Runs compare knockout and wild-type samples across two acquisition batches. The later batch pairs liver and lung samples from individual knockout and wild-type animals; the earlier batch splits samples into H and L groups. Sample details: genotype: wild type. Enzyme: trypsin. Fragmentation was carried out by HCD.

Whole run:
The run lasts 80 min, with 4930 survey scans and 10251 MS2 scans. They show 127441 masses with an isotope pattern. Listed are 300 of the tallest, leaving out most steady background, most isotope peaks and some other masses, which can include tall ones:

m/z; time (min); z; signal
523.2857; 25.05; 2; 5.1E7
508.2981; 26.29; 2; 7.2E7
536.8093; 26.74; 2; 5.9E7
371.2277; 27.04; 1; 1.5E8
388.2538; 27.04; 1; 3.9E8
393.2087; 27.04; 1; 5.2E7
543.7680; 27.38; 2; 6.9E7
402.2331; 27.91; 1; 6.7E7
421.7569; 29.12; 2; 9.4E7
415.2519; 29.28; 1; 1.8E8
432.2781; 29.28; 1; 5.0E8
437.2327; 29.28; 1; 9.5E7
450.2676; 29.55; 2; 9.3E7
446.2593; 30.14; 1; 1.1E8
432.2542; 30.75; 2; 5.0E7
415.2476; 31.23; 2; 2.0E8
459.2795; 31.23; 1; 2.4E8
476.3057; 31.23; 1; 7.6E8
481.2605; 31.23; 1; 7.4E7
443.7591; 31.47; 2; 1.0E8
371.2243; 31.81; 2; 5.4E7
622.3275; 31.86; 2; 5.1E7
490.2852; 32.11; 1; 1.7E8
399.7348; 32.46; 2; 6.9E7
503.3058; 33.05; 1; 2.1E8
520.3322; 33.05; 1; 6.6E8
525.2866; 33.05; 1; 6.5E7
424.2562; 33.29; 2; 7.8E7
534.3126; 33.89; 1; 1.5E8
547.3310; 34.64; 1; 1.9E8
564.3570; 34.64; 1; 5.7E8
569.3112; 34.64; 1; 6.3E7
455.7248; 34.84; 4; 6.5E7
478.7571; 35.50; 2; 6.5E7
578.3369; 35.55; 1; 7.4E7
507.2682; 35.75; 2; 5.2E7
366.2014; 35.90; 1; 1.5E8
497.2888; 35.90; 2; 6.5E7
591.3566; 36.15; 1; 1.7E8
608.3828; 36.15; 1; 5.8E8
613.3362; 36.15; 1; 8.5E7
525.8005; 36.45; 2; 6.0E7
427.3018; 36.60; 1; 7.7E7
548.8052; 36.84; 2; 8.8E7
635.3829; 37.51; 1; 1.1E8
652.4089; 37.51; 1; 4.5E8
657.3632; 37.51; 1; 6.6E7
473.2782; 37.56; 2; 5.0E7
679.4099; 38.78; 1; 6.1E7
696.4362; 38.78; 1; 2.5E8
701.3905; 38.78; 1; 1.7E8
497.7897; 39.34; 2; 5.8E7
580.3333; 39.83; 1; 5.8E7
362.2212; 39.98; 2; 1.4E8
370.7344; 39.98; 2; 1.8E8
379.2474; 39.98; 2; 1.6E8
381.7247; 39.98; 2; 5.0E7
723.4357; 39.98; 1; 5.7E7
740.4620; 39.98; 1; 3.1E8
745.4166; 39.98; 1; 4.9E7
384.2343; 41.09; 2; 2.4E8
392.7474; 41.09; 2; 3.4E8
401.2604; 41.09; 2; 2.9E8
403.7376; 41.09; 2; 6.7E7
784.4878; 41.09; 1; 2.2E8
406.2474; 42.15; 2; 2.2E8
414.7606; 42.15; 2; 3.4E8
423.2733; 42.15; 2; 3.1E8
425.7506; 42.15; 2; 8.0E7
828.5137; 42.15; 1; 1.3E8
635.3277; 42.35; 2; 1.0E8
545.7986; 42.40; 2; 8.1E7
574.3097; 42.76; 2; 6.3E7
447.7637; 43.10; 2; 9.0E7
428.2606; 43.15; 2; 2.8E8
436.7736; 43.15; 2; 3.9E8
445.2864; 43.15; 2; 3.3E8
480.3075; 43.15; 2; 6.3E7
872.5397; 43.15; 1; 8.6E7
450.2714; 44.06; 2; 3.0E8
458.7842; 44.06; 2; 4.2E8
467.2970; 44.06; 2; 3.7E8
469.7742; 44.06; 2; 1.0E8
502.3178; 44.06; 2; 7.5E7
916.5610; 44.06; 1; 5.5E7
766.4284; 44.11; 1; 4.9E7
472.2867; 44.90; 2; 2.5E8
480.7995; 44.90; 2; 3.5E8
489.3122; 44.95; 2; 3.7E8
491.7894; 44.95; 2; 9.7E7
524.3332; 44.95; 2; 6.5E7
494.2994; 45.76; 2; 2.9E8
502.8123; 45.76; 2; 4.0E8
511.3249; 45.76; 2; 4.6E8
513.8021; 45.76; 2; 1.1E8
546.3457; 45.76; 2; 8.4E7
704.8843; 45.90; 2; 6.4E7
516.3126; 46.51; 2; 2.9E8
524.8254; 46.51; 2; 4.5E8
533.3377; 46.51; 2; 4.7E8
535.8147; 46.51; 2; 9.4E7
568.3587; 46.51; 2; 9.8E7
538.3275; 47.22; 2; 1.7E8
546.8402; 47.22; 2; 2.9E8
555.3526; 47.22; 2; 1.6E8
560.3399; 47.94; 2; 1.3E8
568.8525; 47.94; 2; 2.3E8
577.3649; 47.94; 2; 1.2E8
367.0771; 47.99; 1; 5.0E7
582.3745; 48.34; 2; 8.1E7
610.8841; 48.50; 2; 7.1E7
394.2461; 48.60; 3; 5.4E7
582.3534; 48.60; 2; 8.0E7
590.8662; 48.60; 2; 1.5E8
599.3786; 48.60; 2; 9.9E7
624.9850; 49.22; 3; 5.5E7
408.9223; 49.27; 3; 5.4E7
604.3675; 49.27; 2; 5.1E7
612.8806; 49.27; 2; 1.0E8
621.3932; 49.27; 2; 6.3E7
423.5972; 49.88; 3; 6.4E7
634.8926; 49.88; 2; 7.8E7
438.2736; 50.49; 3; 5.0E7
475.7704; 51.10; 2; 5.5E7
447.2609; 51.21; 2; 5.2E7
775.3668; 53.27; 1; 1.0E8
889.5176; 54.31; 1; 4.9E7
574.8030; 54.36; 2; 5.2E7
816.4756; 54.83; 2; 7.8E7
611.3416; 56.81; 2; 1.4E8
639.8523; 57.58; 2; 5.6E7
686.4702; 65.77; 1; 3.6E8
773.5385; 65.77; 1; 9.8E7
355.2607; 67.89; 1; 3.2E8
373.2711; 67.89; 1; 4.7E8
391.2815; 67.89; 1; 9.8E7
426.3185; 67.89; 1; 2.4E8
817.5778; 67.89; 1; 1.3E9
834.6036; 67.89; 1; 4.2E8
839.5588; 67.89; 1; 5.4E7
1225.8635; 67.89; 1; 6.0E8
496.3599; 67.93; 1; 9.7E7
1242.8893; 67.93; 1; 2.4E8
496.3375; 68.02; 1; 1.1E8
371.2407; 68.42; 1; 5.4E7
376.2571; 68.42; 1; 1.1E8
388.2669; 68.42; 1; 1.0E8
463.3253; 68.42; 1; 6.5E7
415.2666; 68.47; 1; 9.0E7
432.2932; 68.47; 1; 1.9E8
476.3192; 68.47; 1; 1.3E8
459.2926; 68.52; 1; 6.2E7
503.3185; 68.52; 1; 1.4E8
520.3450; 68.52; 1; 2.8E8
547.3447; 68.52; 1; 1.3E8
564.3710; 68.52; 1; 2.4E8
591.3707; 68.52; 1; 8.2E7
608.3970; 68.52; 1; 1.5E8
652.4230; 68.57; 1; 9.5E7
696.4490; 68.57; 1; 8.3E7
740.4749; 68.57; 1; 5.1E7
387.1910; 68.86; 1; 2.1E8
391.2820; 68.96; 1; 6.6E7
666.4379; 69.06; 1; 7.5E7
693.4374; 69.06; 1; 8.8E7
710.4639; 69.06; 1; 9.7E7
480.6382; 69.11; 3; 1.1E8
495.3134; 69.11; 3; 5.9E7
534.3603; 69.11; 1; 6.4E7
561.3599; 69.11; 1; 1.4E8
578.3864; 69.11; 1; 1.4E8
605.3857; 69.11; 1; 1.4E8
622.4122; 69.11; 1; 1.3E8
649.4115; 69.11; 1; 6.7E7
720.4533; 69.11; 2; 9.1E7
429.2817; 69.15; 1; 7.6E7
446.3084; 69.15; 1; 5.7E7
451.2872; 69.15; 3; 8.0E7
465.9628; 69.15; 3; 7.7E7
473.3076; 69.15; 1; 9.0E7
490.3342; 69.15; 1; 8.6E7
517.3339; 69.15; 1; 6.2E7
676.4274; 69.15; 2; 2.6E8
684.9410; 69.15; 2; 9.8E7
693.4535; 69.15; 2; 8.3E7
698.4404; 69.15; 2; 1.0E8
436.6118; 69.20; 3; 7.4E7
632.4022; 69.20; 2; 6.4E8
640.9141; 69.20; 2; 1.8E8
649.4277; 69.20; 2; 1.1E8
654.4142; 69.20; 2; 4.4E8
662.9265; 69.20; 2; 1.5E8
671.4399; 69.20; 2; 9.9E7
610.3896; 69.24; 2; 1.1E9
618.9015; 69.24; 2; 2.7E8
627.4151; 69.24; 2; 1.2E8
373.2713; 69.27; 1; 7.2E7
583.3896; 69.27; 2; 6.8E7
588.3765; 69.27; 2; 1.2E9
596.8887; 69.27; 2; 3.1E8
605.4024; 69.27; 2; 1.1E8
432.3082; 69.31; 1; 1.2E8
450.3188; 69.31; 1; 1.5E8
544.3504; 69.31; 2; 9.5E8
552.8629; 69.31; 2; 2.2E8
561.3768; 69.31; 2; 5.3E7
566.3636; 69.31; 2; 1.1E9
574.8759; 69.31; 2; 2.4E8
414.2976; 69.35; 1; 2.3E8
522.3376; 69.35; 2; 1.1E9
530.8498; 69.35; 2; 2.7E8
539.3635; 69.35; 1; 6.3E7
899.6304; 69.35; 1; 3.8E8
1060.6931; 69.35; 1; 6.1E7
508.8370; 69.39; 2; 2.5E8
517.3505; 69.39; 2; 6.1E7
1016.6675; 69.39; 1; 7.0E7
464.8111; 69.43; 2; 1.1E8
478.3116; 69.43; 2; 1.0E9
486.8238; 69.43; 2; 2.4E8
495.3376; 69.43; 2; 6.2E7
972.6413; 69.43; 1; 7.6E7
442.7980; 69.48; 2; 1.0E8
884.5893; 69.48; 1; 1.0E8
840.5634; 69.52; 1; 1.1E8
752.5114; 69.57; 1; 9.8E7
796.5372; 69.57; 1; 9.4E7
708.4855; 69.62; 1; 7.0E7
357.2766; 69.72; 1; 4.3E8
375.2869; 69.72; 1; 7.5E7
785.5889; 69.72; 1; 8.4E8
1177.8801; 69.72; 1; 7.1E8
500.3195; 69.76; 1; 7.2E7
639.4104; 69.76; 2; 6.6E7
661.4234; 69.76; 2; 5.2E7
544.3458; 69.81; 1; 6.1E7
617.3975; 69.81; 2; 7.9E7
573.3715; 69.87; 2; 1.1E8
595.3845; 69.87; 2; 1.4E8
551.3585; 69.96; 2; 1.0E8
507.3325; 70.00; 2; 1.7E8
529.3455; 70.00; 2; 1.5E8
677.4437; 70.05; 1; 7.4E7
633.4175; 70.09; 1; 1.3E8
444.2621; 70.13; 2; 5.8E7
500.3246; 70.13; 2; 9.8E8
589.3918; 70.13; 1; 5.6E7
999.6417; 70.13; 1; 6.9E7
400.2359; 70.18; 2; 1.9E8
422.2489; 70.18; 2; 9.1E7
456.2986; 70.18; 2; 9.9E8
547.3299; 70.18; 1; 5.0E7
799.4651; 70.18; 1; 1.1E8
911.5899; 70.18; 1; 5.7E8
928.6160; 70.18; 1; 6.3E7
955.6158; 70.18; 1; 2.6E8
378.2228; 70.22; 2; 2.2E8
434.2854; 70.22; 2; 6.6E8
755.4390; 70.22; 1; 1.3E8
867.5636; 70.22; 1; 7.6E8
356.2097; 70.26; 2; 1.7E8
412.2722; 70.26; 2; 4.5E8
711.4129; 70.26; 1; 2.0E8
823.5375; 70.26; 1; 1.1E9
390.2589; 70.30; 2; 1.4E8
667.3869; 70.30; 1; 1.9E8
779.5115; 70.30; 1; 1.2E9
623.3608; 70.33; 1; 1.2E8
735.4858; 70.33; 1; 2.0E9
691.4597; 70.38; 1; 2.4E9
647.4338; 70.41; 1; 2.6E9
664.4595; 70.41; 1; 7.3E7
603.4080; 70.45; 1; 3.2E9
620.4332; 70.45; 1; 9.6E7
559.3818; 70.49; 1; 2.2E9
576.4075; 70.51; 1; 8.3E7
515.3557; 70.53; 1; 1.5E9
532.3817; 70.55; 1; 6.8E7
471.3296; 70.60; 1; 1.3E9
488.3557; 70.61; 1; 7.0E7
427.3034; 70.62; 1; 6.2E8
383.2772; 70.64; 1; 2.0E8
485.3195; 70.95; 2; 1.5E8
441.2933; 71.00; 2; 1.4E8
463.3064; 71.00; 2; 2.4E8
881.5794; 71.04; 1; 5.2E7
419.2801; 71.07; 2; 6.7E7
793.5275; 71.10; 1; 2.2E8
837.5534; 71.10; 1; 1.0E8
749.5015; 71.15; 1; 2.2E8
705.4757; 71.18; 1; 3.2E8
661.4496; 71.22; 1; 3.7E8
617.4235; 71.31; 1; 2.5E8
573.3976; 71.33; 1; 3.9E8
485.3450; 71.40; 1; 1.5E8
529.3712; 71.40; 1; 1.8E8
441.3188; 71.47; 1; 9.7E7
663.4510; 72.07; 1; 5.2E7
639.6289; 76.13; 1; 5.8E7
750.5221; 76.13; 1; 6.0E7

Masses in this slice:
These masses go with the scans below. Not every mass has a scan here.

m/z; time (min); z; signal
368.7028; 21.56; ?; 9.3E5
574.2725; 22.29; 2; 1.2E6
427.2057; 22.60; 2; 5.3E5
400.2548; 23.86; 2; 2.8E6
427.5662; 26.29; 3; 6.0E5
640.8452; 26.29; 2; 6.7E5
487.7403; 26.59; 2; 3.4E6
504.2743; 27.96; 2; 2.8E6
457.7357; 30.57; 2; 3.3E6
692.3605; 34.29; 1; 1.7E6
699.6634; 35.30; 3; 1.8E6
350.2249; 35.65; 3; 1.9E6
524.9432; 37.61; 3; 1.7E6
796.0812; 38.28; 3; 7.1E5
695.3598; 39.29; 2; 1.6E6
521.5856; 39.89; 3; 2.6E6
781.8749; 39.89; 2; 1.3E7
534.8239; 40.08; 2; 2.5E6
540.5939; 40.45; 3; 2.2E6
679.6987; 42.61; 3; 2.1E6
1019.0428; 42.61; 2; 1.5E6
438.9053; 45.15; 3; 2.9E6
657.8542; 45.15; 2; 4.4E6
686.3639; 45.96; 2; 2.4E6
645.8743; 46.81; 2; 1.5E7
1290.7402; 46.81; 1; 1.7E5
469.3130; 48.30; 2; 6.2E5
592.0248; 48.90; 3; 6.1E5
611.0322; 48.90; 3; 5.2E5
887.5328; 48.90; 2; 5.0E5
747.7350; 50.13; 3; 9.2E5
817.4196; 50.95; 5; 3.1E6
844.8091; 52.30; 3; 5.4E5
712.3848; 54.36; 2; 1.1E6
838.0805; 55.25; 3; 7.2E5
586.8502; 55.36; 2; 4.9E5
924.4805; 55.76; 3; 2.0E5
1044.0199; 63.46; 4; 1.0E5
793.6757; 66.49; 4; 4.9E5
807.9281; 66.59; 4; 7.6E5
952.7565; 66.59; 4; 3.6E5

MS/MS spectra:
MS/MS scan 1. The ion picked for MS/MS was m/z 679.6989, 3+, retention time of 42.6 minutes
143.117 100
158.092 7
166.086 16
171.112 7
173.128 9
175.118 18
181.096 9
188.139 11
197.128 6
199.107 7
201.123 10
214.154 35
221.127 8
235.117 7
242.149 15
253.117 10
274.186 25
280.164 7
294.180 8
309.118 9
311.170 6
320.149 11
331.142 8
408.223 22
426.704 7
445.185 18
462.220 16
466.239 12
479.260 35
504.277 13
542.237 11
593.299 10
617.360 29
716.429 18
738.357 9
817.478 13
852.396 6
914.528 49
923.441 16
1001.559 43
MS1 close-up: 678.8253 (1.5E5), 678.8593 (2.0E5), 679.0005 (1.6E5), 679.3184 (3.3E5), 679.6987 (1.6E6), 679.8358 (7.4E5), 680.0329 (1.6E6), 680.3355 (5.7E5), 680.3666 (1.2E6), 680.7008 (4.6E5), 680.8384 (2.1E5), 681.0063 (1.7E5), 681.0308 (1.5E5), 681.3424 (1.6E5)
Match: [+57.0215]-LC[+57.0215]NPPVNAISPTVITEVR
Est. probability: 85%
Could also be: none
Marked peaks:
175.12  y1
274.19  y2
504.28  y4
617.36  y5
716.43  y6
817.48  y7
914.53  y8
1001.56  y9
171.11  b1
331.14  b2
445.19  b3
542.24  b4
738.36  b6
852.40  b7
923.44  b8
158.09  y1-17
143.12  a1
173.13  int(IS-28)
181.10  int(PT-18)
197.13  int(PV)
199.11  int(PT)
201.12  int(IS)
294.18  int(PPV)
311.17  int(PVN)
408.22  int(NPPV)
479.26  int(PPVNA)

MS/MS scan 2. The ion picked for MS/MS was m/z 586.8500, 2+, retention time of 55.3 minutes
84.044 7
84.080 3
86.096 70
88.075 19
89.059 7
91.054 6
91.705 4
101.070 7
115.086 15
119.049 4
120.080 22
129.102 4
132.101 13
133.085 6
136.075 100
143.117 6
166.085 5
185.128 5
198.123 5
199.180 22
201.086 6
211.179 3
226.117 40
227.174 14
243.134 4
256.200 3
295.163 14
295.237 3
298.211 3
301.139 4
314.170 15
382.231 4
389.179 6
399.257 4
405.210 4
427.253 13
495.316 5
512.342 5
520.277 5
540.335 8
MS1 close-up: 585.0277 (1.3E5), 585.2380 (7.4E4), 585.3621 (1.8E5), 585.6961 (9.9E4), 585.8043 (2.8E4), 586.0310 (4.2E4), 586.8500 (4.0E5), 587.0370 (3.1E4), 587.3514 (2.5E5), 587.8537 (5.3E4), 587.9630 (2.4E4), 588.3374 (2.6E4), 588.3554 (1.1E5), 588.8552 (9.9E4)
Match: ILAELLPQYL
Est. probability: 99%
Could also be: none
Marked peaks:
132.10  y1
295.16  y2
520.28  y4
227.17  b2
298.21  b3
427.25  b4
540.34  b5
405.21  y3-18
199.18  a2
399.26  a4
512.34  a5
185.13  int(LA)
198.12  int(PQ-28)
201.09  int(AE)
226.12  int(PQ)
243.13  int(EL)
314.17  int(LAE)
389.18  int(PQY)
84.04  immonium E-18
86.10  immonium L/I
101.07  immonium Q
136.08  immonium Y

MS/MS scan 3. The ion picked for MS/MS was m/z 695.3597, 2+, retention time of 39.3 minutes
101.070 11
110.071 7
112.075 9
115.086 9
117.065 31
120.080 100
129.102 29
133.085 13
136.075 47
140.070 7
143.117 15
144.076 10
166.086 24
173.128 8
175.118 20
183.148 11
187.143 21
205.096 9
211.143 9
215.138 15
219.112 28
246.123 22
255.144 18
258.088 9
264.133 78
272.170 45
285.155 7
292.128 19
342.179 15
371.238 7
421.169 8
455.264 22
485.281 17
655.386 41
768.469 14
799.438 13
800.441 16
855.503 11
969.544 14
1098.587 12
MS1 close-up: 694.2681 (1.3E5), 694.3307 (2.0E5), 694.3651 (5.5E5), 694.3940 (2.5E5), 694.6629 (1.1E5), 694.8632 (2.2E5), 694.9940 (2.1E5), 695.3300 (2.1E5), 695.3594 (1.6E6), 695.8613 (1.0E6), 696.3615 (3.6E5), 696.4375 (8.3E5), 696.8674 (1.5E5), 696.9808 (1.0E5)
Match: [+57.0215]-SFENSLGINVPR
Est. probability: 65%
Could also be: none
Marked peaks:
175.12  y1
272.17  y2
371.24  y3
485.28  y4
655.39  y6
768.47  y7
855.50  y8
969.54  y9
1098.59  y10
292.13  b2
421.17  b3
255.14  y2-17
117.07  a1
264.13  a2
285.16  int(GIN)
120.08  immonium F

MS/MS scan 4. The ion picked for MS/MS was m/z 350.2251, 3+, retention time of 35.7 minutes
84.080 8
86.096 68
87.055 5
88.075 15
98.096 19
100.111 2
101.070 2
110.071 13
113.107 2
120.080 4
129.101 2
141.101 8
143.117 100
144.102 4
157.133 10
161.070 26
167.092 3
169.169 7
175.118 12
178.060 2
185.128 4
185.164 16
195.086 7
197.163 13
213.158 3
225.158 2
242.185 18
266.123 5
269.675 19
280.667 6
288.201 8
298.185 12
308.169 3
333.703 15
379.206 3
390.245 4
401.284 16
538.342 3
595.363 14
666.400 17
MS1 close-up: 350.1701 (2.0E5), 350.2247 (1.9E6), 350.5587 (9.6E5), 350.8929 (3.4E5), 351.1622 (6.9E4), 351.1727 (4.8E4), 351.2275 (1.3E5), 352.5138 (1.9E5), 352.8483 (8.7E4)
Match: [+57.0215]-LVIAGHLLR
Est. probability: 70%
Could also be: none
Marked peaks:
175.12  y1
288.20  y2
401.28  y3
538.34  y4
269.68  y4(2+)
595.36  y5
298.19  y5(2+)
666.40  y6
333.70  y6(2+)
390.25  y7(2+)
143.12  a1
242.19  a2
157.13  int(IA-28)
167.09  int(GH-28)
185.13  int(IA)
185.16  int(VI-28)
195.09  int(GH)
213.16  int(VI)
266.12  int(AGH)
308.17  int(GHL)
379.21  int(IAGH)
86.10  immonium L/I
110.07  immonium H

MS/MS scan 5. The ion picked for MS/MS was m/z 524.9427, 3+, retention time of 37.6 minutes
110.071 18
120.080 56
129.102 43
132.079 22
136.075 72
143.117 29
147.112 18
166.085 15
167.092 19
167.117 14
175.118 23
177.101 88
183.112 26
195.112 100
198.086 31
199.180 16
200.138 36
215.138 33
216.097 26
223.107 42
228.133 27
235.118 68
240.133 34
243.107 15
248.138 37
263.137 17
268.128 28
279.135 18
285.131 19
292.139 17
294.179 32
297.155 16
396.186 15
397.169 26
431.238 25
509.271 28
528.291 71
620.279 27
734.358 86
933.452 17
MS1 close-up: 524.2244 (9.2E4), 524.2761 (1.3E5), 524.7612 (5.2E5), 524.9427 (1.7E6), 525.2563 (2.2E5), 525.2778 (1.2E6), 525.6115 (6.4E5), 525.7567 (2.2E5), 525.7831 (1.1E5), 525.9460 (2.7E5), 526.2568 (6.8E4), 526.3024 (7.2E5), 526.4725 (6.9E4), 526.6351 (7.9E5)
Match: QVE[+57.0215]ILNQYPHFK
Est. probability: 65%
Could also be: [+57.0215]-QVEILNQYPHFK, probability 10%
Marked peaks for the first candidate:
147.11  y1
294.18  y2
431.24  y3
528.29  y4
933.45  y7
228.13  b2
129.10  y1-18
396.19  b3-18
397.17  b3-17
509.27  b4-18
200.14  a2
110.07  immonium H
120.08  immonium F
136.08  immonium Y

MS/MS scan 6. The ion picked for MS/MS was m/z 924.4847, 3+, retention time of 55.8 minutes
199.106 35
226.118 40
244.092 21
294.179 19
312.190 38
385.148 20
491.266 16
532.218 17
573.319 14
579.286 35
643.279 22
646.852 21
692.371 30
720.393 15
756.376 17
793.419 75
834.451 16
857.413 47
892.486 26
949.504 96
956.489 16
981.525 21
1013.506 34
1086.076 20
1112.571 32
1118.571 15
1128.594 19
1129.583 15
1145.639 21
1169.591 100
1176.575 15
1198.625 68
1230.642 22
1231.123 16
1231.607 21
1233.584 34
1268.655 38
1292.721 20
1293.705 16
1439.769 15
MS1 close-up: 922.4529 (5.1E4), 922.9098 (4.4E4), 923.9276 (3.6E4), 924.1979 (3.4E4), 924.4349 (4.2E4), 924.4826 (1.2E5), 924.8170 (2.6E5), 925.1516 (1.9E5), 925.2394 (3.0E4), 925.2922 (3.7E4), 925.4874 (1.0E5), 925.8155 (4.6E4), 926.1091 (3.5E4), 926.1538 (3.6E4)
Match: TPLPQPNRGLAFFVGYGVTLSM[+15.9949]AYR
Est. probability: 99%
Could also be: none
Marked peaks:
643.28  y5
756.38  y6
857.41  y7
956.49  y8
1013.51  y9
1176.58  y10
1233.58  y11
1230.64  y22(2+)
199.11  b2
312.19  b3
1145.64  b11
573.32  b11(2+)
1292.72  b12
646.85  b12(2+)
1439.77  b13
720.39  b13(2+)
579.29  y5-64
692.37  y6-64
793.42  y7-64
892.49  y8-64
1112.57  y10-64
1169.59  y11-64
1268.66  y12-64
1198.63  y22-64(2+)
294.18  b3-18
1128.59  b11-17
949.50  b18-17(2+)
226.12  int(PQ)

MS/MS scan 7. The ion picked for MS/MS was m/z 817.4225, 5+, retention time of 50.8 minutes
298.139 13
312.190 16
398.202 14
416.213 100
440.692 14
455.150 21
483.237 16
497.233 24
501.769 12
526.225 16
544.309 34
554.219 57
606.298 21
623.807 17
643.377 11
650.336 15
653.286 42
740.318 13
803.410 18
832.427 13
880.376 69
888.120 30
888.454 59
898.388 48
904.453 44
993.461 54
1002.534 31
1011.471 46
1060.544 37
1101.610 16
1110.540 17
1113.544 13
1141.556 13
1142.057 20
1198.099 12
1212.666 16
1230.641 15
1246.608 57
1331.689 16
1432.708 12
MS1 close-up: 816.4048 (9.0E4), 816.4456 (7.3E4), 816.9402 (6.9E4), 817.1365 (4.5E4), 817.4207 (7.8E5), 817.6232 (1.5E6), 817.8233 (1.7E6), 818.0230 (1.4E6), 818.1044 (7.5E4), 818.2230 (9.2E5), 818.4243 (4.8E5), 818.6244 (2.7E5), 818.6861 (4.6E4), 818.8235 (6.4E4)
Match: no reliable match

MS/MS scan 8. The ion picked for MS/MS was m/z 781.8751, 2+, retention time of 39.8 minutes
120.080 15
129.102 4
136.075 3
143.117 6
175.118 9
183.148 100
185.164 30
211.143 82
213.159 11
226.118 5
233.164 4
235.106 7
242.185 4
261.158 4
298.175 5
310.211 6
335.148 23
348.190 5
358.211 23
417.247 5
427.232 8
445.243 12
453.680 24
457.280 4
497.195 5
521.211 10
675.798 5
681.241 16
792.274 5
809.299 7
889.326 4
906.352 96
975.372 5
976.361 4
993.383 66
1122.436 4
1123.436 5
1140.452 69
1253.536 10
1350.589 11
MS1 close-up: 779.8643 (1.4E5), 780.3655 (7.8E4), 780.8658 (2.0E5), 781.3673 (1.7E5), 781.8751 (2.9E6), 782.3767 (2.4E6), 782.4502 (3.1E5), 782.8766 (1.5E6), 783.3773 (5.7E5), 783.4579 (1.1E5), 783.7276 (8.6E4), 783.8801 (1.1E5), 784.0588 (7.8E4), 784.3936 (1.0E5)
Match: VIPLFSPQC[+57.0215]GEC[+57.0215]R
Est. probability: 99%
Could also be: none
Marked peaks:
175.12  y1
335.15  y2
521.21  y4
681.24  y5
809.30  y6
906.35  y7
453.68  y7(2+)
993.38  y8
497.20  y8(2+)
1140.45  y9
1253.54  y10
1350.59  y11
675.80  y11(2+)
213.16  b2
310.21  b3
792.27  y6-17
889.33  y7-17
975.37  y8-18
976.36  y8-17
1122.44  y9-18
185.16  a2
183.15  int(IP-28)
211.14  int(IP)
226.12  int(PQ)
233.16  int(LF-28)
235.11  int(FS)
261.16  int(LF)
348.19  int(LFS)
358.21  int(PLF)
445.24  int(PLFS)
120.08  immonium F
1123.44  y9-18 13C

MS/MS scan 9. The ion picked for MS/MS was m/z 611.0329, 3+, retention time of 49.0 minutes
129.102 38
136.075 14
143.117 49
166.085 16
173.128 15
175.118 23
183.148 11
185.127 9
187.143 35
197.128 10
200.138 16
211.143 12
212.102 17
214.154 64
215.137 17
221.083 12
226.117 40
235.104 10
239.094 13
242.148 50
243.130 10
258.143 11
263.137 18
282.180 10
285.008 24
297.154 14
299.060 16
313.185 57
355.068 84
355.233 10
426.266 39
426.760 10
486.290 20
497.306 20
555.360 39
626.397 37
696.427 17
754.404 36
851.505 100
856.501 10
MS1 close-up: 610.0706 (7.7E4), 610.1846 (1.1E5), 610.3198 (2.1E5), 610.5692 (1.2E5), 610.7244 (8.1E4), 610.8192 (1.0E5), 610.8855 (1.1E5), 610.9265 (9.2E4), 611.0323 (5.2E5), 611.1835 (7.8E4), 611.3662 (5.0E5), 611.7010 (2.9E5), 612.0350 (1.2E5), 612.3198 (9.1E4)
Match: [+57.0215]-ALALAQEILPQAPIAVR
Est. probability: 75%
Could also be: none
Marked peaks:
175.12  y1
555.36  y5
626.40  y6
851.51  y8
242.15  b2
313.19  b3
426.27  b4
497.31  b5
754.40  b7
214.15  a2
183.15  int(LP-28)
185.13  int(LA)
211.14  int(LP)
226.12  int(PQ)
282.18  int(API)
297.15  int(PQA)

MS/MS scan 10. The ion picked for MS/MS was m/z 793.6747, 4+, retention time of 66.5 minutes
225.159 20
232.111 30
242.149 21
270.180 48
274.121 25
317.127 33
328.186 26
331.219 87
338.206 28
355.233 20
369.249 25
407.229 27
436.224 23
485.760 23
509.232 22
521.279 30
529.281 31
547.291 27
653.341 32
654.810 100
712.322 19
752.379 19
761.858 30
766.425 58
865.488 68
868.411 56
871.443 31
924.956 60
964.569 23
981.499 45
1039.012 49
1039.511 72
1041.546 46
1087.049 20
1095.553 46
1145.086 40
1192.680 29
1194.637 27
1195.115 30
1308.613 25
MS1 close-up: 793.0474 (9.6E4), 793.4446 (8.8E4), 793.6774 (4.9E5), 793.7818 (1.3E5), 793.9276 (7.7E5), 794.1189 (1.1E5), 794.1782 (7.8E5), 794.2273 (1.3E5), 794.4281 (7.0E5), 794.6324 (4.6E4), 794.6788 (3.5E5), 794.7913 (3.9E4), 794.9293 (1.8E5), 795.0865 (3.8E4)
Match: QILC[+57.0215]VGLVVLDIINVVDKYPEEDTDRR
Est. probability: 99%
Could also be: none
Marked peaks:
331.22  y2
547.29  y4
509.23  y8(2+)
1308.61  y10
654.81  y10(2+)
712.32  y11(2+)
761.86  y12(2+)
868.41  y14(2+)
924.96  y15(2+)
981.50  y16(2+)
1039.01  y17(2+)
1095.55  y18(2+)
1145.09  y19(2+)
242.15  b2
355.23  b3
529.28  y4-18
1087.05  y18-17(2+)
338.21  b3-17
653.34  b6-18
766.43  b7-18
865.49  b8-18
964.57  b9-18
1192.68  b11-18
270.18  int(VGL)
274.12  int(LC[+57.0215])
317.13  int(C[+57.0215]VG)
328.19  int(VLD)
369.25  int(VGLV)
1039.51  y17(2+) 13C

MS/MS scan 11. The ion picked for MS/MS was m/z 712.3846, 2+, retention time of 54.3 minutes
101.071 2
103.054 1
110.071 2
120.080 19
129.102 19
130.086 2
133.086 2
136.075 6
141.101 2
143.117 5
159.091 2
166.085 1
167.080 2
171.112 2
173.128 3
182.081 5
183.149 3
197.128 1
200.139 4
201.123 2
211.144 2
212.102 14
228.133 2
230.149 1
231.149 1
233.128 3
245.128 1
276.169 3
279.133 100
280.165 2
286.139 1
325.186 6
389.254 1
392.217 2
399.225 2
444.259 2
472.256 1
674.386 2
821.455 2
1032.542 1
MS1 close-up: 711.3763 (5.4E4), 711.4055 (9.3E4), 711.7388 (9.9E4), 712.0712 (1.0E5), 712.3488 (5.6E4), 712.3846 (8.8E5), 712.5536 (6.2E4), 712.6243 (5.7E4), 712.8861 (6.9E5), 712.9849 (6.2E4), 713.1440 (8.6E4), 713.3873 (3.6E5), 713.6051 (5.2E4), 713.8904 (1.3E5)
Match: FKLGLDFPNLPY
Est. probability: 99%
Could also be: none
Marked peaks:
182.08  y1
279.13  y2
392.22  y3
276.17  b2
389.25  b3
674.39  b6
821.46  b7
1032.54  b9
143.12  int(LG-28)
171.11  int(LG)
183.15  int(LP-28)
200.14  int(NL-28)
211.14  int(LP)
212.10  int(PN)
228.13  int(NL)
245.13  int(FP)
286.14  int(GLD)
325.19  int(PNL)
399.23  int(LGLD)
472.26  int(FPNL)
120.08  immonium F
136.08  immonium Y

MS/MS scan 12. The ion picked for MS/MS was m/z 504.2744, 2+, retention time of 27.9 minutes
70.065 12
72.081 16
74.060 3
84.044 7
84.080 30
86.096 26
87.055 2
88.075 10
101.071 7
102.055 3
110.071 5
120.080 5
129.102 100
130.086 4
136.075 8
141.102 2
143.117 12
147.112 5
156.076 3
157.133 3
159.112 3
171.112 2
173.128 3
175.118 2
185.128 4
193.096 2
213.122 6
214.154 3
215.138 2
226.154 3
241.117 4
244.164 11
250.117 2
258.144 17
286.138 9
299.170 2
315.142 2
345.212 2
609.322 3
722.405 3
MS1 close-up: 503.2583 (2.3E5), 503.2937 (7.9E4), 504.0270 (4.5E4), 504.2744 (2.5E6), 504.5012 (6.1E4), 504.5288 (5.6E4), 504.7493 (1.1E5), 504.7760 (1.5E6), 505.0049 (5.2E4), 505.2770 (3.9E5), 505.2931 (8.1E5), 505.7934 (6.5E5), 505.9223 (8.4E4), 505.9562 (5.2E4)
Match: [+57.0215]-VEITYTPK
Est. probability: 75%
Could also be: none
Marked peaks:
147.11  y1
244.16  y2
345.21  y3
609.32  y5
722.41  y6
286.14  b2
130.09  y1-17
226.15  y2-18
129.10  a1
258.14  a2
215.14  int(IT)
70.07  immonium P
72.08  immonium V
74.06  immonium T
84.04  immonium E-18
84.08  immonium K-17
86.10  immonium L/I
102.06  immonium E
136.08  immonium Y

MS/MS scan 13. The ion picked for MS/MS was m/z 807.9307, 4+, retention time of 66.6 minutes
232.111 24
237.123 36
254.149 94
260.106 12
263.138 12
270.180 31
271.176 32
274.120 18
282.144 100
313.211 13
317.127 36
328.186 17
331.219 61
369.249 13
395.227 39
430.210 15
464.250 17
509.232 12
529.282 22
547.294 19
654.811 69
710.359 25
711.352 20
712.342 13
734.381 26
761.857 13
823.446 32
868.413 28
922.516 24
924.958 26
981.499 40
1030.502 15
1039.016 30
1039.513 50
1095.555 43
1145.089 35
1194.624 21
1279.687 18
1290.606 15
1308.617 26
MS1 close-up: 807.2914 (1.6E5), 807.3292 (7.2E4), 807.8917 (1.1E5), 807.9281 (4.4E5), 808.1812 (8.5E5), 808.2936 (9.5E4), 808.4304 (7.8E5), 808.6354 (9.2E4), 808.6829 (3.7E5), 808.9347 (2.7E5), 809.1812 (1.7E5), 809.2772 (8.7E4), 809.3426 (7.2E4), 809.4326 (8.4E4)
Match: no confident match

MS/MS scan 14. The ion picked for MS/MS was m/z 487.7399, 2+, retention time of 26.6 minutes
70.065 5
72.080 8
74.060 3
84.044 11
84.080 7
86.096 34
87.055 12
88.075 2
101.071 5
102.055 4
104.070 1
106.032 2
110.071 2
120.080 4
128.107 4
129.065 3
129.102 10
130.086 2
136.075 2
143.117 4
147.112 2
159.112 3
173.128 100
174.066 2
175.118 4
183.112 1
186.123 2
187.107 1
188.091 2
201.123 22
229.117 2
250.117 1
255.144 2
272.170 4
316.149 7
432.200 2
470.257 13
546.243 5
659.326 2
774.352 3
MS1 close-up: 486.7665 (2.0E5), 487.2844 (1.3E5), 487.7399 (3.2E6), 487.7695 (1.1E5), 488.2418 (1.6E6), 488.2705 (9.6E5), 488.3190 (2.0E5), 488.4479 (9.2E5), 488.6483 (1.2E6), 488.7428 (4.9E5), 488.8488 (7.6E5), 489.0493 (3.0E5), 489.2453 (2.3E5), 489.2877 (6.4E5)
Match: SLDINC[+57.0215]PR
Est. probability: 99%
Could also be: none
Marked peaks:
175.12  y1
272.17  y2
432.20  y3
546.24  y4
659.33  y5
774.35  y6
201.12  b2
316.15  b3
255.14  y2-17
183.11  b2-18
173.13  a2
229.12  int(LD)
70.07  immonium P
86.10  immonium L/I
87.06  immonium N

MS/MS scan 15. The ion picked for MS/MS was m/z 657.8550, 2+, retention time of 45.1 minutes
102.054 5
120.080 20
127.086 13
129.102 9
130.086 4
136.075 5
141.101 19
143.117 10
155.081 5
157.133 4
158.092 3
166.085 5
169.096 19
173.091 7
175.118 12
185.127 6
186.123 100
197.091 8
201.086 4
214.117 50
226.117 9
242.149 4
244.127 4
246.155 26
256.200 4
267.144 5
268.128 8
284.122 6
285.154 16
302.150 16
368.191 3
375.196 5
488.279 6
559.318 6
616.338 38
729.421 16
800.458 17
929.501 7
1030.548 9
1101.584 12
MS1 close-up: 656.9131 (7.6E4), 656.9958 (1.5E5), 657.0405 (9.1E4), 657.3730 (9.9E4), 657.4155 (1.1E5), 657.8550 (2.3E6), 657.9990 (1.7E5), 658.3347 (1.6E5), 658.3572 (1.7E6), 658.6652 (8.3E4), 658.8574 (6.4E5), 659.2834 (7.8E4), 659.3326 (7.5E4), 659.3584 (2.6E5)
Match: NVATEALGALEAR
Est. probability: 99%
Could also be: none
Marked peaks:
175.12  y1
246.16  y2
375.20  y3
488.28  y4
559.32  y5
616.34  y6
729.42  y7
800.46  y8
929.50  y9
1030.55  y10
1101.58  y11
214.12  b2
285.15  b3
158.09  y1-17
197.09  b2-17
267.14  b3-18
268.13  b3-17
368.19  b4-18
186.12  a2
155.08  int(AT-18)
157.13  int(AL-28)
173.09  int(AT)
185.13  int(AL)
201.09  int(EA)
242.15  int(ALG)
102.05  immonium E

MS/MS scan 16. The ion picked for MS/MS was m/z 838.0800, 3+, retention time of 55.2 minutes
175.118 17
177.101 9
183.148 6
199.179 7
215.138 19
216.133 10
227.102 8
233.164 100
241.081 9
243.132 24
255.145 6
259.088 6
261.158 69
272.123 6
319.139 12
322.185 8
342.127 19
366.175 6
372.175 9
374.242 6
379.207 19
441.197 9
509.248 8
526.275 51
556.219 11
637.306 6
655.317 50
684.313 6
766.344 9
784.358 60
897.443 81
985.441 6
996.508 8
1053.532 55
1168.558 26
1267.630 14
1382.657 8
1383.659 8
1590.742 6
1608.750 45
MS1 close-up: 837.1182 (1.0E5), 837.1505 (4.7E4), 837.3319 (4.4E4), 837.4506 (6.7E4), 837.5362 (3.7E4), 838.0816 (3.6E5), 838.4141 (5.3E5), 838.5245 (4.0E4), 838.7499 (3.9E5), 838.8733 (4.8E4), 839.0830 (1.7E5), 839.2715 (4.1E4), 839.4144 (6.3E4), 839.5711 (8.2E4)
Match: FLIEEGSKPEDVDGVLEEFGFR
Est. probability: 99%
Could also be: none
Marked peaks:
175.12  y1
322.19  y2
379.21  y3
526.28  y4
655.32  y5
784.36  y6
897.44  y7
996.51  y8
1053.53  y9
1168.56  y10
1267.63  y11
1382.66  y12
1608.75  y14
261.16  b2
374.24  b3
509.25  y4-17
637.31  y5-18
766.34  y6-18
1590.74  y14-18
233.16  a2
215.14  int(IE-28)
216.13  int(SK)
227.10  int(PE)
243.13  int(IE)
272.12  int(VDG)
342.13  int(PED)
372.18  int(IEE)
441.20  int(PEDV)
556.22  int(PEDVD)
1383.66  y12 13C

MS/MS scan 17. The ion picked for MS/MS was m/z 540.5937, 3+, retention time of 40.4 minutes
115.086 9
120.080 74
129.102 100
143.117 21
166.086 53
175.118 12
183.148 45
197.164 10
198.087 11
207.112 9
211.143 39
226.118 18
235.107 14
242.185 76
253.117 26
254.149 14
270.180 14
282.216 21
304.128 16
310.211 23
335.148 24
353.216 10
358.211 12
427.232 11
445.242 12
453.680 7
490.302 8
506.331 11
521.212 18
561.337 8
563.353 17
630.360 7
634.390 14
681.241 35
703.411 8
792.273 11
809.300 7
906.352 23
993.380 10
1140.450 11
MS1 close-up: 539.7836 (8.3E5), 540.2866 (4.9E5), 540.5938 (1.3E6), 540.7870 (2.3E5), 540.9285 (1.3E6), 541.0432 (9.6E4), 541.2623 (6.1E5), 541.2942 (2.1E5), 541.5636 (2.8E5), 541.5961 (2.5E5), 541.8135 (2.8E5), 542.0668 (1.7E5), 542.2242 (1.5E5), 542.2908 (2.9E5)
Relative to scan 8, this peptide measures about 57.02 Da heavier. Recurring here: that scan's y2, y4, y5, y6, y7, y7(2+), y8 and y9. Shifted by that mass: that scan's b2 to 270.18.
Match: [+57.0215]-VIPLFSPQC[+57.0215]GEC[+57.0215]R
Est. probability: 65%
Could also be: none
Marked peaks:
175.12  y1
335.15  y2
521.21  y4
681.24  y5
809.30  y6
906.35  y7
453.68  y7(2+)
993.38  y8
1140.45  y9
270.18  b2
792.27  y6-17
129.10  a1
242.19  a2
183.15  int(IP-28)
207.11  int(FS-28)
211.14  int(IP)
226.12  int(PQ)
235.11  int(FS)
358.21  int(PLF)
445.24  int(PLFS)
120.08  immonium F

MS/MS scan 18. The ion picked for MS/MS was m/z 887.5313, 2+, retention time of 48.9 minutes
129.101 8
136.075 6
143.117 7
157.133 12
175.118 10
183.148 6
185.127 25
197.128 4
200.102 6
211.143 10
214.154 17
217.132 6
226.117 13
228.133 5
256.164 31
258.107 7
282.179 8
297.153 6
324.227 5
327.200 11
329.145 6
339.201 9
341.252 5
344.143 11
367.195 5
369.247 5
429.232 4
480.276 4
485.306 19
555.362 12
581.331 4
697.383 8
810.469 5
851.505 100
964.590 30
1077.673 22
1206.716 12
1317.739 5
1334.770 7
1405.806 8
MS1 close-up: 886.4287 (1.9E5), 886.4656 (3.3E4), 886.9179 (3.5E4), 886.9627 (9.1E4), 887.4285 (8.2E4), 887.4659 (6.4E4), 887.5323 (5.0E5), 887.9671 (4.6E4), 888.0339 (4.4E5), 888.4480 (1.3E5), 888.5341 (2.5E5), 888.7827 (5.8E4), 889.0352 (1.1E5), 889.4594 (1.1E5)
Match: ALALAQEILPQAPIAVR
Est. probability: 99%
Could also be: none
Marked peaks:
175.12  y1
555.36  y5
851.51  y8
964.59  y9
1077.67  y10
1206.72  y11
1334.77  y12
1405.81  y13
185.13  b2
256.16  b3
369.25  b4
697.38  b7
810.47  b8
1317.74  y12-17
157.13  a2
341.25  a4
183.15  int(LP-28)
200.10  int(AQ)
211.14  int(LP)
226.12  int(PQ)
258.11  int(QE)
282.18  int(API)
297.15  int(PQA)
324.23  int(ILP)
329.15  int(AQE)
339.20  int(LPQ)

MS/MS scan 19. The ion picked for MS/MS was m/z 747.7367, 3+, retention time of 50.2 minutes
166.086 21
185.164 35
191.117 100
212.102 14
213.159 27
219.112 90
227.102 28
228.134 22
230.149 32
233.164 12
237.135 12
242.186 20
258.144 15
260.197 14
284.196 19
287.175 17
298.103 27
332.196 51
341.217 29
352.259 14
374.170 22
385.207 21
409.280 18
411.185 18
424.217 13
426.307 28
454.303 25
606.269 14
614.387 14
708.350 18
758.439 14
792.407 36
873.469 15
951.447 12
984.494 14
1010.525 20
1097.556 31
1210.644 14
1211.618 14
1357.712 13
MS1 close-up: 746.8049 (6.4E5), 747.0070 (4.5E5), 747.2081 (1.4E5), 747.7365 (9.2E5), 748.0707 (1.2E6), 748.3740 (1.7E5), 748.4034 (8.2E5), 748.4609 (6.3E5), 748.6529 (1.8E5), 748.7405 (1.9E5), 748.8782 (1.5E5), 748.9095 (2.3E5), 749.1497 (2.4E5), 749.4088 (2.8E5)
Match: AFIVLNPEFLSHDQEQLIK
Est. probability: 99%
Could also be: none
Marked peaks:
260.20  y2
758.44  y6
873.47  y7
1010.53  y8
1097.56  y9
1210.64  y10
1357.71  y11
792.41  y13(2+)
219.11  b2
332.20  b3
242.19  y2-18
191.12  a2
185.16  int(IV-28)
212.10  int(NP)
213.16  int(IV)
227.10  int(PE)
228.13  int(LN)
374.17  int(PEF)

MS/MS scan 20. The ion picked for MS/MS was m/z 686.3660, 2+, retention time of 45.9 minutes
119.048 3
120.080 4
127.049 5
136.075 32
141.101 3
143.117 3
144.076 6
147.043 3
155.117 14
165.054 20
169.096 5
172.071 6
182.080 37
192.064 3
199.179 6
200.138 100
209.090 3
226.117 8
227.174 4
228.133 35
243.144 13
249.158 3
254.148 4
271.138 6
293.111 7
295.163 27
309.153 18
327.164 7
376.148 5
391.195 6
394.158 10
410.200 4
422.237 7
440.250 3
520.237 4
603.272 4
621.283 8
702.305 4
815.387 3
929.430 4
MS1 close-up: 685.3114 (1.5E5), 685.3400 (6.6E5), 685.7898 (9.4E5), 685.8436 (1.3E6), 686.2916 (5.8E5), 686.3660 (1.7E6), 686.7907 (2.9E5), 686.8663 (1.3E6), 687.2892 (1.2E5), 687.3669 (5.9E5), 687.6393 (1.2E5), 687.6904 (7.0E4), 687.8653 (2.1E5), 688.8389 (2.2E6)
Match: unassigned

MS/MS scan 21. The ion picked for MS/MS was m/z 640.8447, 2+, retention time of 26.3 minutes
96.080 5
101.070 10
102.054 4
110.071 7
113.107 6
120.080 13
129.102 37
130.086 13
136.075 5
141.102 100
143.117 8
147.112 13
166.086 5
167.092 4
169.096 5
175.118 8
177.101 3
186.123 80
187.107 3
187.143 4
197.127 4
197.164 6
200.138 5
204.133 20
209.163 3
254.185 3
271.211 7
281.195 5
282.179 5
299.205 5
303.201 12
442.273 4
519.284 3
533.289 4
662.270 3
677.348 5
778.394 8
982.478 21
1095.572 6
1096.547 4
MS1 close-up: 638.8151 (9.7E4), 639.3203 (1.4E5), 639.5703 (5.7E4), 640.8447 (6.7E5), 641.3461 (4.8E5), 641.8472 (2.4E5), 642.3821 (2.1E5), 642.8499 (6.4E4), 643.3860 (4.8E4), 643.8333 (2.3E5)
Match: [+57.0215]-KIGFTGSTEVGK
Est. probability: 90%
Could also be: none
Marked peaks:
147.11  y1
204.13  y2
303.20  y3
533.29  y5
677.35  y7
778.39  y8
982.48  y10
1095.57  y11
186.12  b1
299.21  b2
129.10  y1-18
130.09  y1-17
187.11  y2-17
281.20  b2-18
282.18  b2-17
271.21  a2
102.05  immonium E
120.08  immonium F

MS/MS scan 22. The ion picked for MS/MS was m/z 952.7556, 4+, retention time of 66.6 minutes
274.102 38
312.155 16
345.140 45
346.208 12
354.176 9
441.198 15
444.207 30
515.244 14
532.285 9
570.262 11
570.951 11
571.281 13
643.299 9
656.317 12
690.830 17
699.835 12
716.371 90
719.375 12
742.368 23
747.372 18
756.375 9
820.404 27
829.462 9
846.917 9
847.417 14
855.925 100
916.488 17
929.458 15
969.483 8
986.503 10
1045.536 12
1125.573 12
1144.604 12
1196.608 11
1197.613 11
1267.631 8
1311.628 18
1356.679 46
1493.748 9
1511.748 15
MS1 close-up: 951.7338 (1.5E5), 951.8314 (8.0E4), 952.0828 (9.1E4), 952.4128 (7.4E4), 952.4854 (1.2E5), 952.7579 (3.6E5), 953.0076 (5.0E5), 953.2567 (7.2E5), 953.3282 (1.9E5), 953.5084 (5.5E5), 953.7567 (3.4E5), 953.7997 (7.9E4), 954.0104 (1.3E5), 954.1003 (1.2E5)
Match: [+57.0215]-SEAVAQVFVHGESLQAFLIAVVVPDVESLPSWAQK
Est. probability: 70%
Could also be: none
Marked peaks:
346.21  y3
532.29  y4
716.37  y6
829.46  y7
916.49  y8
1045.54  y9
1144.60  y10
1356.68  y12
274.10  b2
345.14  b3
444.21  b4
515.24  b5
643.30  b6
742.37  b7
1125.57  b10
1311.63  b12
656.32  b12(2+)
699.84  b13(2+)
1511.75  b14
756.38  b14(2+)
820.40  b15(2+)
855.93  b16(2+)
929.46  b17(2+)
719.38  y13-18(2+)
690.83  b13-18(2+)
1493.75  b14-18
747.37  b14-18(2+)
846.92  b16-18(2+)
847.42  b16-17(2+)
312.16  int(VPD)
441.20  int(PDVE)
570.26  int(PSWAQ)

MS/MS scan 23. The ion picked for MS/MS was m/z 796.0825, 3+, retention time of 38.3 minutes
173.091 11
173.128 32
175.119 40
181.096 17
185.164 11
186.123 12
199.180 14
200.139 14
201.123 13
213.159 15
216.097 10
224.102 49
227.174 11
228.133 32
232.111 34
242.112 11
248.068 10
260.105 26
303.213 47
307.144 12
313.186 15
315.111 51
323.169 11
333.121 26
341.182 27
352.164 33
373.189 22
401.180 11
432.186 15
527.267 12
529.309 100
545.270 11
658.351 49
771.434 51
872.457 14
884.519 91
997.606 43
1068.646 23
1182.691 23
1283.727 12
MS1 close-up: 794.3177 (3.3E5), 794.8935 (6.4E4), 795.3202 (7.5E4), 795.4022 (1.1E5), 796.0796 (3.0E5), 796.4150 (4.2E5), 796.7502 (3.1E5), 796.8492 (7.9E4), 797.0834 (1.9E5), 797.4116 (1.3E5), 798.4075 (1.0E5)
Match: ATC[+57.0215]VLVSEENTNAIIIEPEKR
Est. probability: 99%
Could also be: none
Marked peaks:
175.12  y1
303.21  y2
529.31  y4
658.35  y5
771.43  y6
884.52  y7
997.61  y8
1068.65  y9
1182.69  y10
1283.73  y11
173.09  b2
333.12  b3
432.19  b4
545.27  b5
315.11  b3-18
527.27  b5-18
185.16  int(VL-28)
199.18  int(II-28)
213.16  int(VL)
216.10  int(NT)
227.17  int(II)
232.11  int(C[+57.0215]V-28)
260.11  int(C[+57.0215]V)
373.19  int(C[+57.0215]VL)
401.18  int(NTNA)

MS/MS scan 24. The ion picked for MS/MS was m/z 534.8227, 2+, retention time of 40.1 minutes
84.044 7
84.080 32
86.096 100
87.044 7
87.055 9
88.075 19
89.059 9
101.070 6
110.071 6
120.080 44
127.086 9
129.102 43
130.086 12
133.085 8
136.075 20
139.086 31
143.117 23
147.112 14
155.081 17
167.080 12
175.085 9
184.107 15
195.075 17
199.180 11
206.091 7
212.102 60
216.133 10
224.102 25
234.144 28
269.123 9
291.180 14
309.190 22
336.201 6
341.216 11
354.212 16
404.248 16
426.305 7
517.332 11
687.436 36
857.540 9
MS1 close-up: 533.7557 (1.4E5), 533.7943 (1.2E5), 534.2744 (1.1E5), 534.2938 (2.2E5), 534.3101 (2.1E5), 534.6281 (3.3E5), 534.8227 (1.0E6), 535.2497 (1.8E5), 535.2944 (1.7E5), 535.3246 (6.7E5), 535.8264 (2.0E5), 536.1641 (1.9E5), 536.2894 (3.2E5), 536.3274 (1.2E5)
Match: [+57.0215]-GPGIGLLGISK
Est. probability: 60%
Could also be: none
Marked peaks:
147.11  y1
234.14  y2
404.25  y4
517.33  y5
687.44  y7
857.54  y9
212.10  b2
269.12  b3
129.10  y1-18
130.09  y1-17
216.13  y2-18
87.06  a1
184.11  a2
127.09  int(PG-28)
155.08  int(PG)
341.22  int(GIGL)
84.08  immonium K-17
86.10  immonium L/I

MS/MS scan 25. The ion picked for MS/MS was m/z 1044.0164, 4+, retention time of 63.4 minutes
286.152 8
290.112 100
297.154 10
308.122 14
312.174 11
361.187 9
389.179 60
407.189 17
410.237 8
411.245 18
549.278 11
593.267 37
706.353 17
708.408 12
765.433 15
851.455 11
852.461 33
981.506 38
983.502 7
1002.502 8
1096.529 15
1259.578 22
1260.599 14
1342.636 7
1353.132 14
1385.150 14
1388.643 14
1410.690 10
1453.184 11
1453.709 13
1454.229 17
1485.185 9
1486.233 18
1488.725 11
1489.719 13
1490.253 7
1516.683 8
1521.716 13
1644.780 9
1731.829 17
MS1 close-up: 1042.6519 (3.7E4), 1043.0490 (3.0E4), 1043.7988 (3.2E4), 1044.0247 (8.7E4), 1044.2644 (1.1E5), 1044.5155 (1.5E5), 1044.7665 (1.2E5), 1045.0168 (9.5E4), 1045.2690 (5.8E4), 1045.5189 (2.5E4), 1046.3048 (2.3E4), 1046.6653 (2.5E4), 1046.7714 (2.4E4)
Match: [+57.0215]-YSVWIGGSILASLSTFQQM[+15.9949]WISKQEYDESGPSIVHR
Est. probability: 70%
Could also be: none
Marked peaks:
312.17  y2
411.25  y3
708.41  y6
765.43  y7
852.46  y8
981.51  y9
1096.53  y10
1259.58  y11
1388.64  y12
1516.68  y13
1644.78  y14
1731.83  y15
1385.15  y23(2+)
1485.19  y25(2+)
308.12  b2
407.19  b3
593.27  b4
706.35  b5
1353.13  y23-64(2+)
290.11  b2-18
389.18  b3-18
1002.50  b9-18
286.15  int(VW)

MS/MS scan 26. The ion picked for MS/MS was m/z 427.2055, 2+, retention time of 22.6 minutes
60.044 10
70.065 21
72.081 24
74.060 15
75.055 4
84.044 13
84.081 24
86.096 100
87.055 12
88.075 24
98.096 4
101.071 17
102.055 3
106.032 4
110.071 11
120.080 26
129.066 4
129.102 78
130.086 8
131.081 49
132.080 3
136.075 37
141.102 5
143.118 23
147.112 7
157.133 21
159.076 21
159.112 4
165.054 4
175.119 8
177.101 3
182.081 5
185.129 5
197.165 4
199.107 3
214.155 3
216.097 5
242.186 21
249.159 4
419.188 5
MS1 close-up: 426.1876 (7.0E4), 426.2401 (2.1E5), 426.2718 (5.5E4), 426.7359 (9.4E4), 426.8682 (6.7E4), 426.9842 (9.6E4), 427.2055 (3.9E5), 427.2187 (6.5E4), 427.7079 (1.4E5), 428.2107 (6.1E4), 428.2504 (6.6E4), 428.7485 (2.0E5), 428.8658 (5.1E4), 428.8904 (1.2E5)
Match: unknown

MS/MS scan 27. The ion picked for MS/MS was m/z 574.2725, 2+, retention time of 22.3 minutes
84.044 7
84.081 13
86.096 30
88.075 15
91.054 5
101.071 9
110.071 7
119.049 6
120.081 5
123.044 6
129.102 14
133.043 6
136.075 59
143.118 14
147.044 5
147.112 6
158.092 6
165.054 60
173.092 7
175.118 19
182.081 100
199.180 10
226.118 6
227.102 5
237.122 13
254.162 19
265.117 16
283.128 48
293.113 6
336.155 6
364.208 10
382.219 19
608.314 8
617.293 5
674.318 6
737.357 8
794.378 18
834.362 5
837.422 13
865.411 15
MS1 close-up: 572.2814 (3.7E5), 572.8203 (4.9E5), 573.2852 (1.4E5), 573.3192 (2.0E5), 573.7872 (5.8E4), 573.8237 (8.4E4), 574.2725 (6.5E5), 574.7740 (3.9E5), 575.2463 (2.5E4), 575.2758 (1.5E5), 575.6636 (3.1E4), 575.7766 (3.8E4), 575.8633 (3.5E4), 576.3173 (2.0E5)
Match: RPQPEEGATY
Est. probability: 99%
Could also be: none
Marked peaks:
182.08  y1
283.13  y2
254.16  b2
382.22  b3
608.31  b5
737.36  b6
794.38  b7
865.41  b8
265.12  y2-18
336.16  y3-18
364.21  b3-18
837.42  a8
173.09  int(AT)
226.12  int(PQ)
227.10  int(PE)
84.04  immonium E-18
101.07  immonium Q
136.08  immonium Y

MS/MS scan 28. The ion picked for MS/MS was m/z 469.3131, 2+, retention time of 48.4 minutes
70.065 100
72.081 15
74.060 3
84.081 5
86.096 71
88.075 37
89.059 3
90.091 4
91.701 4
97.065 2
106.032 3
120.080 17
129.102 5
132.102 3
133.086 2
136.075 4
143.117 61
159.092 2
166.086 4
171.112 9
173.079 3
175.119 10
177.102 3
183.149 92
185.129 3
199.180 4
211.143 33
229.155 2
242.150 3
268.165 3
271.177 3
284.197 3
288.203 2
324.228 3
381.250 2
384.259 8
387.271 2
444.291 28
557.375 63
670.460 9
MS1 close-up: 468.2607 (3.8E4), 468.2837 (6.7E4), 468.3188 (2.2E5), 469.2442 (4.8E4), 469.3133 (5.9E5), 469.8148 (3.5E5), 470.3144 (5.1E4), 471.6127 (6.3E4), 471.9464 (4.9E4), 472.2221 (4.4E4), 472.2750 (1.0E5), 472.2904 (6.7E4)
Match: GLPILGVLR
Est. probability: 99%
Could also be: none
Marked peaks:
175.12  y1
288.20  y2
387.27  y3
444.29  y4
557.38  y5
670.46  y6
384.26  y7(2+)
171.11  b2
268.17  b3
381.25  b4
271.18  y2-17
143.12  a2
183.15  int(LP-28)
211.14  int(LP)
284.20  int(ILG)
324.23  int(LPI)
70.07  immonium P
72.08  immonium V
86.10  immonium L/I

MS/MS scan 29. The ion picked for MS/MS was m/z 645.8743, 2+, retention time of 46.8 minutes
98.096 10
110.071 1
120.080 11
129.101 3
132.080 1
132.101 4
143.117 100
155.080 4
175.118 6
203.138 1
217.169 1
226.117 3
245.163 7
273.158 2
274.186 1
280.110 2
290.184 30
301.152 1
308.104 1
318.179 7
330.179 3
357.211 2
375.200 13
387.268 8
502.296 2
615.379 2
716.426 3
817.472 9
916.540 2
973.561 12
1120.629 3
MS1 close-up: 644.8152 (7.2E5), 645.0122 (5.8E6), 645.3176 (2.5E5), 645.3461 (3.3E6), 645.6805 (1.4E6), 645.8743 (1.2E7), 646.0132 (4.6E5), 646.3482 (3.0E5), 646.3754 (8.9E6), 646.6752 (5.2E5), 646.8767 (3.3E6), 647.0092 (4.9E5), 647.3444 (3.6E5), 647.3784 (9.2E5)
Match: [+57.0215]-IFGVTTLDIVR
Est. probability: 85%
Could also be: none
Marked peaks:
175.12  y1
274.19  y2
387.27  y3
502.30  y4
615.38  y5
716.43  y6
817.47  y7
916.54  y8
973.56  y9
1120.63  y10
318.18  b2
375.20  b3
143.12  a1
290.18  a2
120.08  immonium F

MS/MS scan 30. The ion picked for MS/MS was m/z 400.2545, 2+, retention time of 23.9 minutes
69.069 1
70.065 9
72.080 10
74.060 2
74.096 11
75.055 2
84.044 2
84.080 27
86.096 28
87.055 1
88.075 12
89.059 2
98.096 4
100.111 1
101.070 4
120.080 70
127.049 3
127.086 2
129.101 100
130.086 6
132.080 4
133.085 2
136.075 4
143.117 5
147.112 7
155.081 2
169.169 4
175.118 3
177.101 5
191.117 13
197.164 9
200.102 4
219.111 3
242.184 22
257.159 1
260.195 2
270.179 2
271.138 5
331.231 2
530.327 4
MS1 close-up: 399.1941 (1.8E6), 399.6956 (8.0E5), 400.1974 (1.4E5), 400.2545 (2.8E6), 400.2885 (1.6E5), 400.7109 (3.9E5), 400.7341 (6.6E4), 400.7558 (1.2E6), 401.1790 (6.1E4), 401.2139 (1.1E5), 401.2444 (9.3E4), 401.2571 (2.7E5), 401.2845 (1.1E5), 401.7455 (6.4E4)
Match: [+57.0215]-VIAQALK
Est. probability: 60%
Could also be: none
Marked peaks:
147.11  y1
260.20  y2
331.23  y3
530.33  y5
270.18  b2
130.09  y1-17
129.10  a1
242.18  a2
200.10  int(AQ)
271.14  int(AQA)
72.08  immonium V
84.04  immonium Q-17
84.08  immonium K-17
86.10  immonium L/I
101.07  immonium Q

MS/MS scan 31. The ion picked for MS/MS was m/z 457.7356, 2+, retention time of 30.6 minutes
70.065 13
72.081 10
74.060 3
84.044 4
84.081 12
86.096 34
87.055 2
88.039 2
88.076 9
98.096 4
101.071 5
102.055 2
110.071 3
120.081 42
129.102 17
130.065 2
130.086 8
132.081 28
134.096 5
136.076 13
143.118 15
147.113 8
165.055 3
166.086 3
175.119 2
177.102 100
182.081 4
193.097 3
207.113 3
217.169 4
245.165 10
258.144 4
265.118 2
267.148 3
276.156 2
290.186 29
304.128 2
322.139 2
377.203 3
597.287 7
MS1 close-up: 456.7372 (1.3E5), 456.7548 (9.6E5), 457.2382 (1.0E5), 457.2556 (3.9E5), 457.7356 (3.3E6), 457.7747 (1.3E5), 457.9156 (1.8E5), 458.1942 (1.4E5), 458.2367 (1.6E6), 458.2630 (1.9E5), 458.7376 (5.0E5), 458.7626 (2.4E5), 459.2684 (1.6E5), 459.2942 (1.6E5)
Match: [+57.0215]-FLGYTEK
Est. probability: 75%
Could also be: none
Marked peaks:
147.11  y1
276.16  y2
377.20  y3
597.29  y5
129.10  y1-18
130.09  y1-17
258.14  y2-18
177.10  a1
290.19  a2
265.12  int(YT)
304.13  int(GYT-18)
322.14  int(GYT)
74.06  immonium T
84.04  immonium E-18
84.08  immonium K-17
86.10  immonium L/I
102.06  immonium E
120.08  immonium F
136.08  immonium Y

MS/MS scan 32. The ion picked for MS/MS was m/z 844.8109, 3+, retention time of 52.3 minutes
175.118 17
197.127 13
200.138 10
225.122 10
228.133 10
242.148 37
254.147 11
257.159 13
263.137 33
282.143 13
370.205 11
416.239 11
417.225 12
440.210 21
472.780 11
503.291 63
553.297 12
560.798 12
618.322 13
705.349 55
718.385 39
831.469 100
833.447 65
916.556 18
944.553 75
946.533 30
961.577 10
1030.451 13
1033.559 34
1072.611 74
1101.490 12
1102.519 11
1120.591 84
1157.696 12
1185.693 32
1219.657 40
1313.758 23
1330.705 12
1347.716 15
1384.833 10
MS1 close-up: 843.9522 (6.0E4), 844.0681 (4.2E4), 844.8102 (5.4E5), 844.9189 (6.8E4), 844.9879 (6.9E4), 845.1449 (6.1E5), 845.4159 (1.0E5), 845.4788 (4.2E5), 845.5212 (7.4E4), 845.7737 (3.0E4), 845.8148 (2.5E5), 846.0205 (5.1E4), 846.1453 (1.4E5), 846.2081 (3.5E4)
Match: [+42.0106]-STFRLALIQLQVSSIKSDNLTR
Est. probability: 99%
Could also be: none
Marked peaks:
175.12  y1
503.29  y4
618.32  y5
705.35  y6
833.45  y7
417.23  y7(2+)
946.53  y8
1033.56  y9
1120.59  y10
560.80  y10(2+)
1219.66  y11
1347.72  y12
718.39  b6
831.47  b7
416.24  b7(2+)
944.55  b8
472.78  b8(2+)
1072.61  b9
1185.69  b10
1313.76  b11
916.56  a8
1157.70  a10
200.14  int(QV-28)
228.13  int(QV)
242.15  int(IQ)
370.21  int(QLQ)

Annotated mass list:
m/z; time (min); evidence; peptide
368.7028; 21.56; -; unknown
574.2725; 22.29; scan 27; RPQPEEGATY
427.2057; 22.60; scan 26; unknown
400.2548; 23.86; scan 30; [+57.0215]-VIAQALK (uncertain)
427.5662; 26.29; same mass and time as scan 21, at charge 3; [+57.0215]-KIGFTGSTEVGK
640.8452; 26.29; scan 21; [+57.0215]-KIGFTGSTEVGK
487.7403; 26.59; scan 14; SLDINC[+57.0215]PR
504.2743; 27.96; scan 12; [+57.0215]-VEITYTPK (uncertain)
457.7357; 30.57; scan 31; [+57.0215]-FLGYTEK (uncertain)
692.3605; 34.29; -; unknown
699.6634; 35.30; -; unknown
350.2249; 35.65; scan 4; [+57.0215]-LVIAGHLLR (uncertain)
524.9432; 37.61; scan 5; QVE[+57.0215]ILNQYPHFK (uncertain)
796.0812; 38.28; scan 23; ATC[+57.0215]VLVSEENTNAIIIEPEKR
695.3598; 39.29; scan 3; [+57.0215]-SFENSLGINVPR (uncertain)
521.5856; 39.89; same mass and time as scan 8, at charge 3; VIPLFSPQC[+57.0215]GEC[+57.0215]R
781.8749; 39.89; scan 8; VIPLFSPQC[+57.0215]GEC[+57.0215]R
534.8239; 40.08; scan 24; [+57.0215]-GPGIGLLGISK (uncertain)
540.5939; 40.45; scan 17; [+57.0215]-VIPLFSPQC[+57.0215]GEC[+57.0215]R (uncertain)
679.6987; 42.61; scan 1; [+57.0215]-LC[+57.0215]NPPVNAISPTVITEVR
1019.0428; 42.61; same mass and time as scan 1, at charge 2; [+57.0215]-LC[+57.0215]NPPVNAISPTVITEVR
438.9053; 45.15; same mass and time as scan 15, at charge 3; NVATEALGALEAR
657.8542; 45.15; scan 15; NVATEALGALEAR
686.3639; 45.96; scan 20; unknown
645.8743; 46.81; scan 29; [+57.0215]-IFGVTTLDIVR
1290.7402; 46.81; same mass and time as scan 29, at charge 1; [+57.0215]-IFGVTTLDIVR
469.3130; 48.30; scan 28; GLPILGVLR
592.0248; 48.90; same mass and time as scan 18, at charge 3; ALALAQEILPQAPIAVR
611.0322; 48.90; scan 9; [+57.0215]-ALALAQEILPQAPIAVR (uncertain)
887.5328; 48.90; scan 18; ALALAQEILPQAPIAVR
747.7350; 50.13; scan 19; AFIVLNPEFLSHDQEQLIK
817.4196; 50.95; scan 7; unknown
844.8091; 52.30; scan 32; [+42.0106]-STFRLALIQLQVSSIKSDNLTR
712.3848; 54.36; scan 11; FKLGLDFPNLPY
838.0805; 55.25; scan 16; FLIEEGSKPEDVDGVLEEFGFR
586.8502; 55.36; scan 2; ILAELLPQYL
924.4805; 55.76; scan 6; TPLPQPNRGLAFFVGYGVTLSM[+15.9949]AYR
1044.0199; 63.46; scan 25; [+57.0215]-YSVWIGGSILASLSTFQQM[+15.9949]WISKQEYDESGPSIVHR (uncertain)
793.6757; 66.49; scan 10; QILC[+57.0215]VGLVVLDIINVVDKYPEEDTDRR
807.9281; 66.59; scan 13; unknown
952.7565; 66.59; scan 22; [+57.0215]-SEAVAQVFVHGESLQAFLIAVVVPDVESLPSWAQK (uncertain)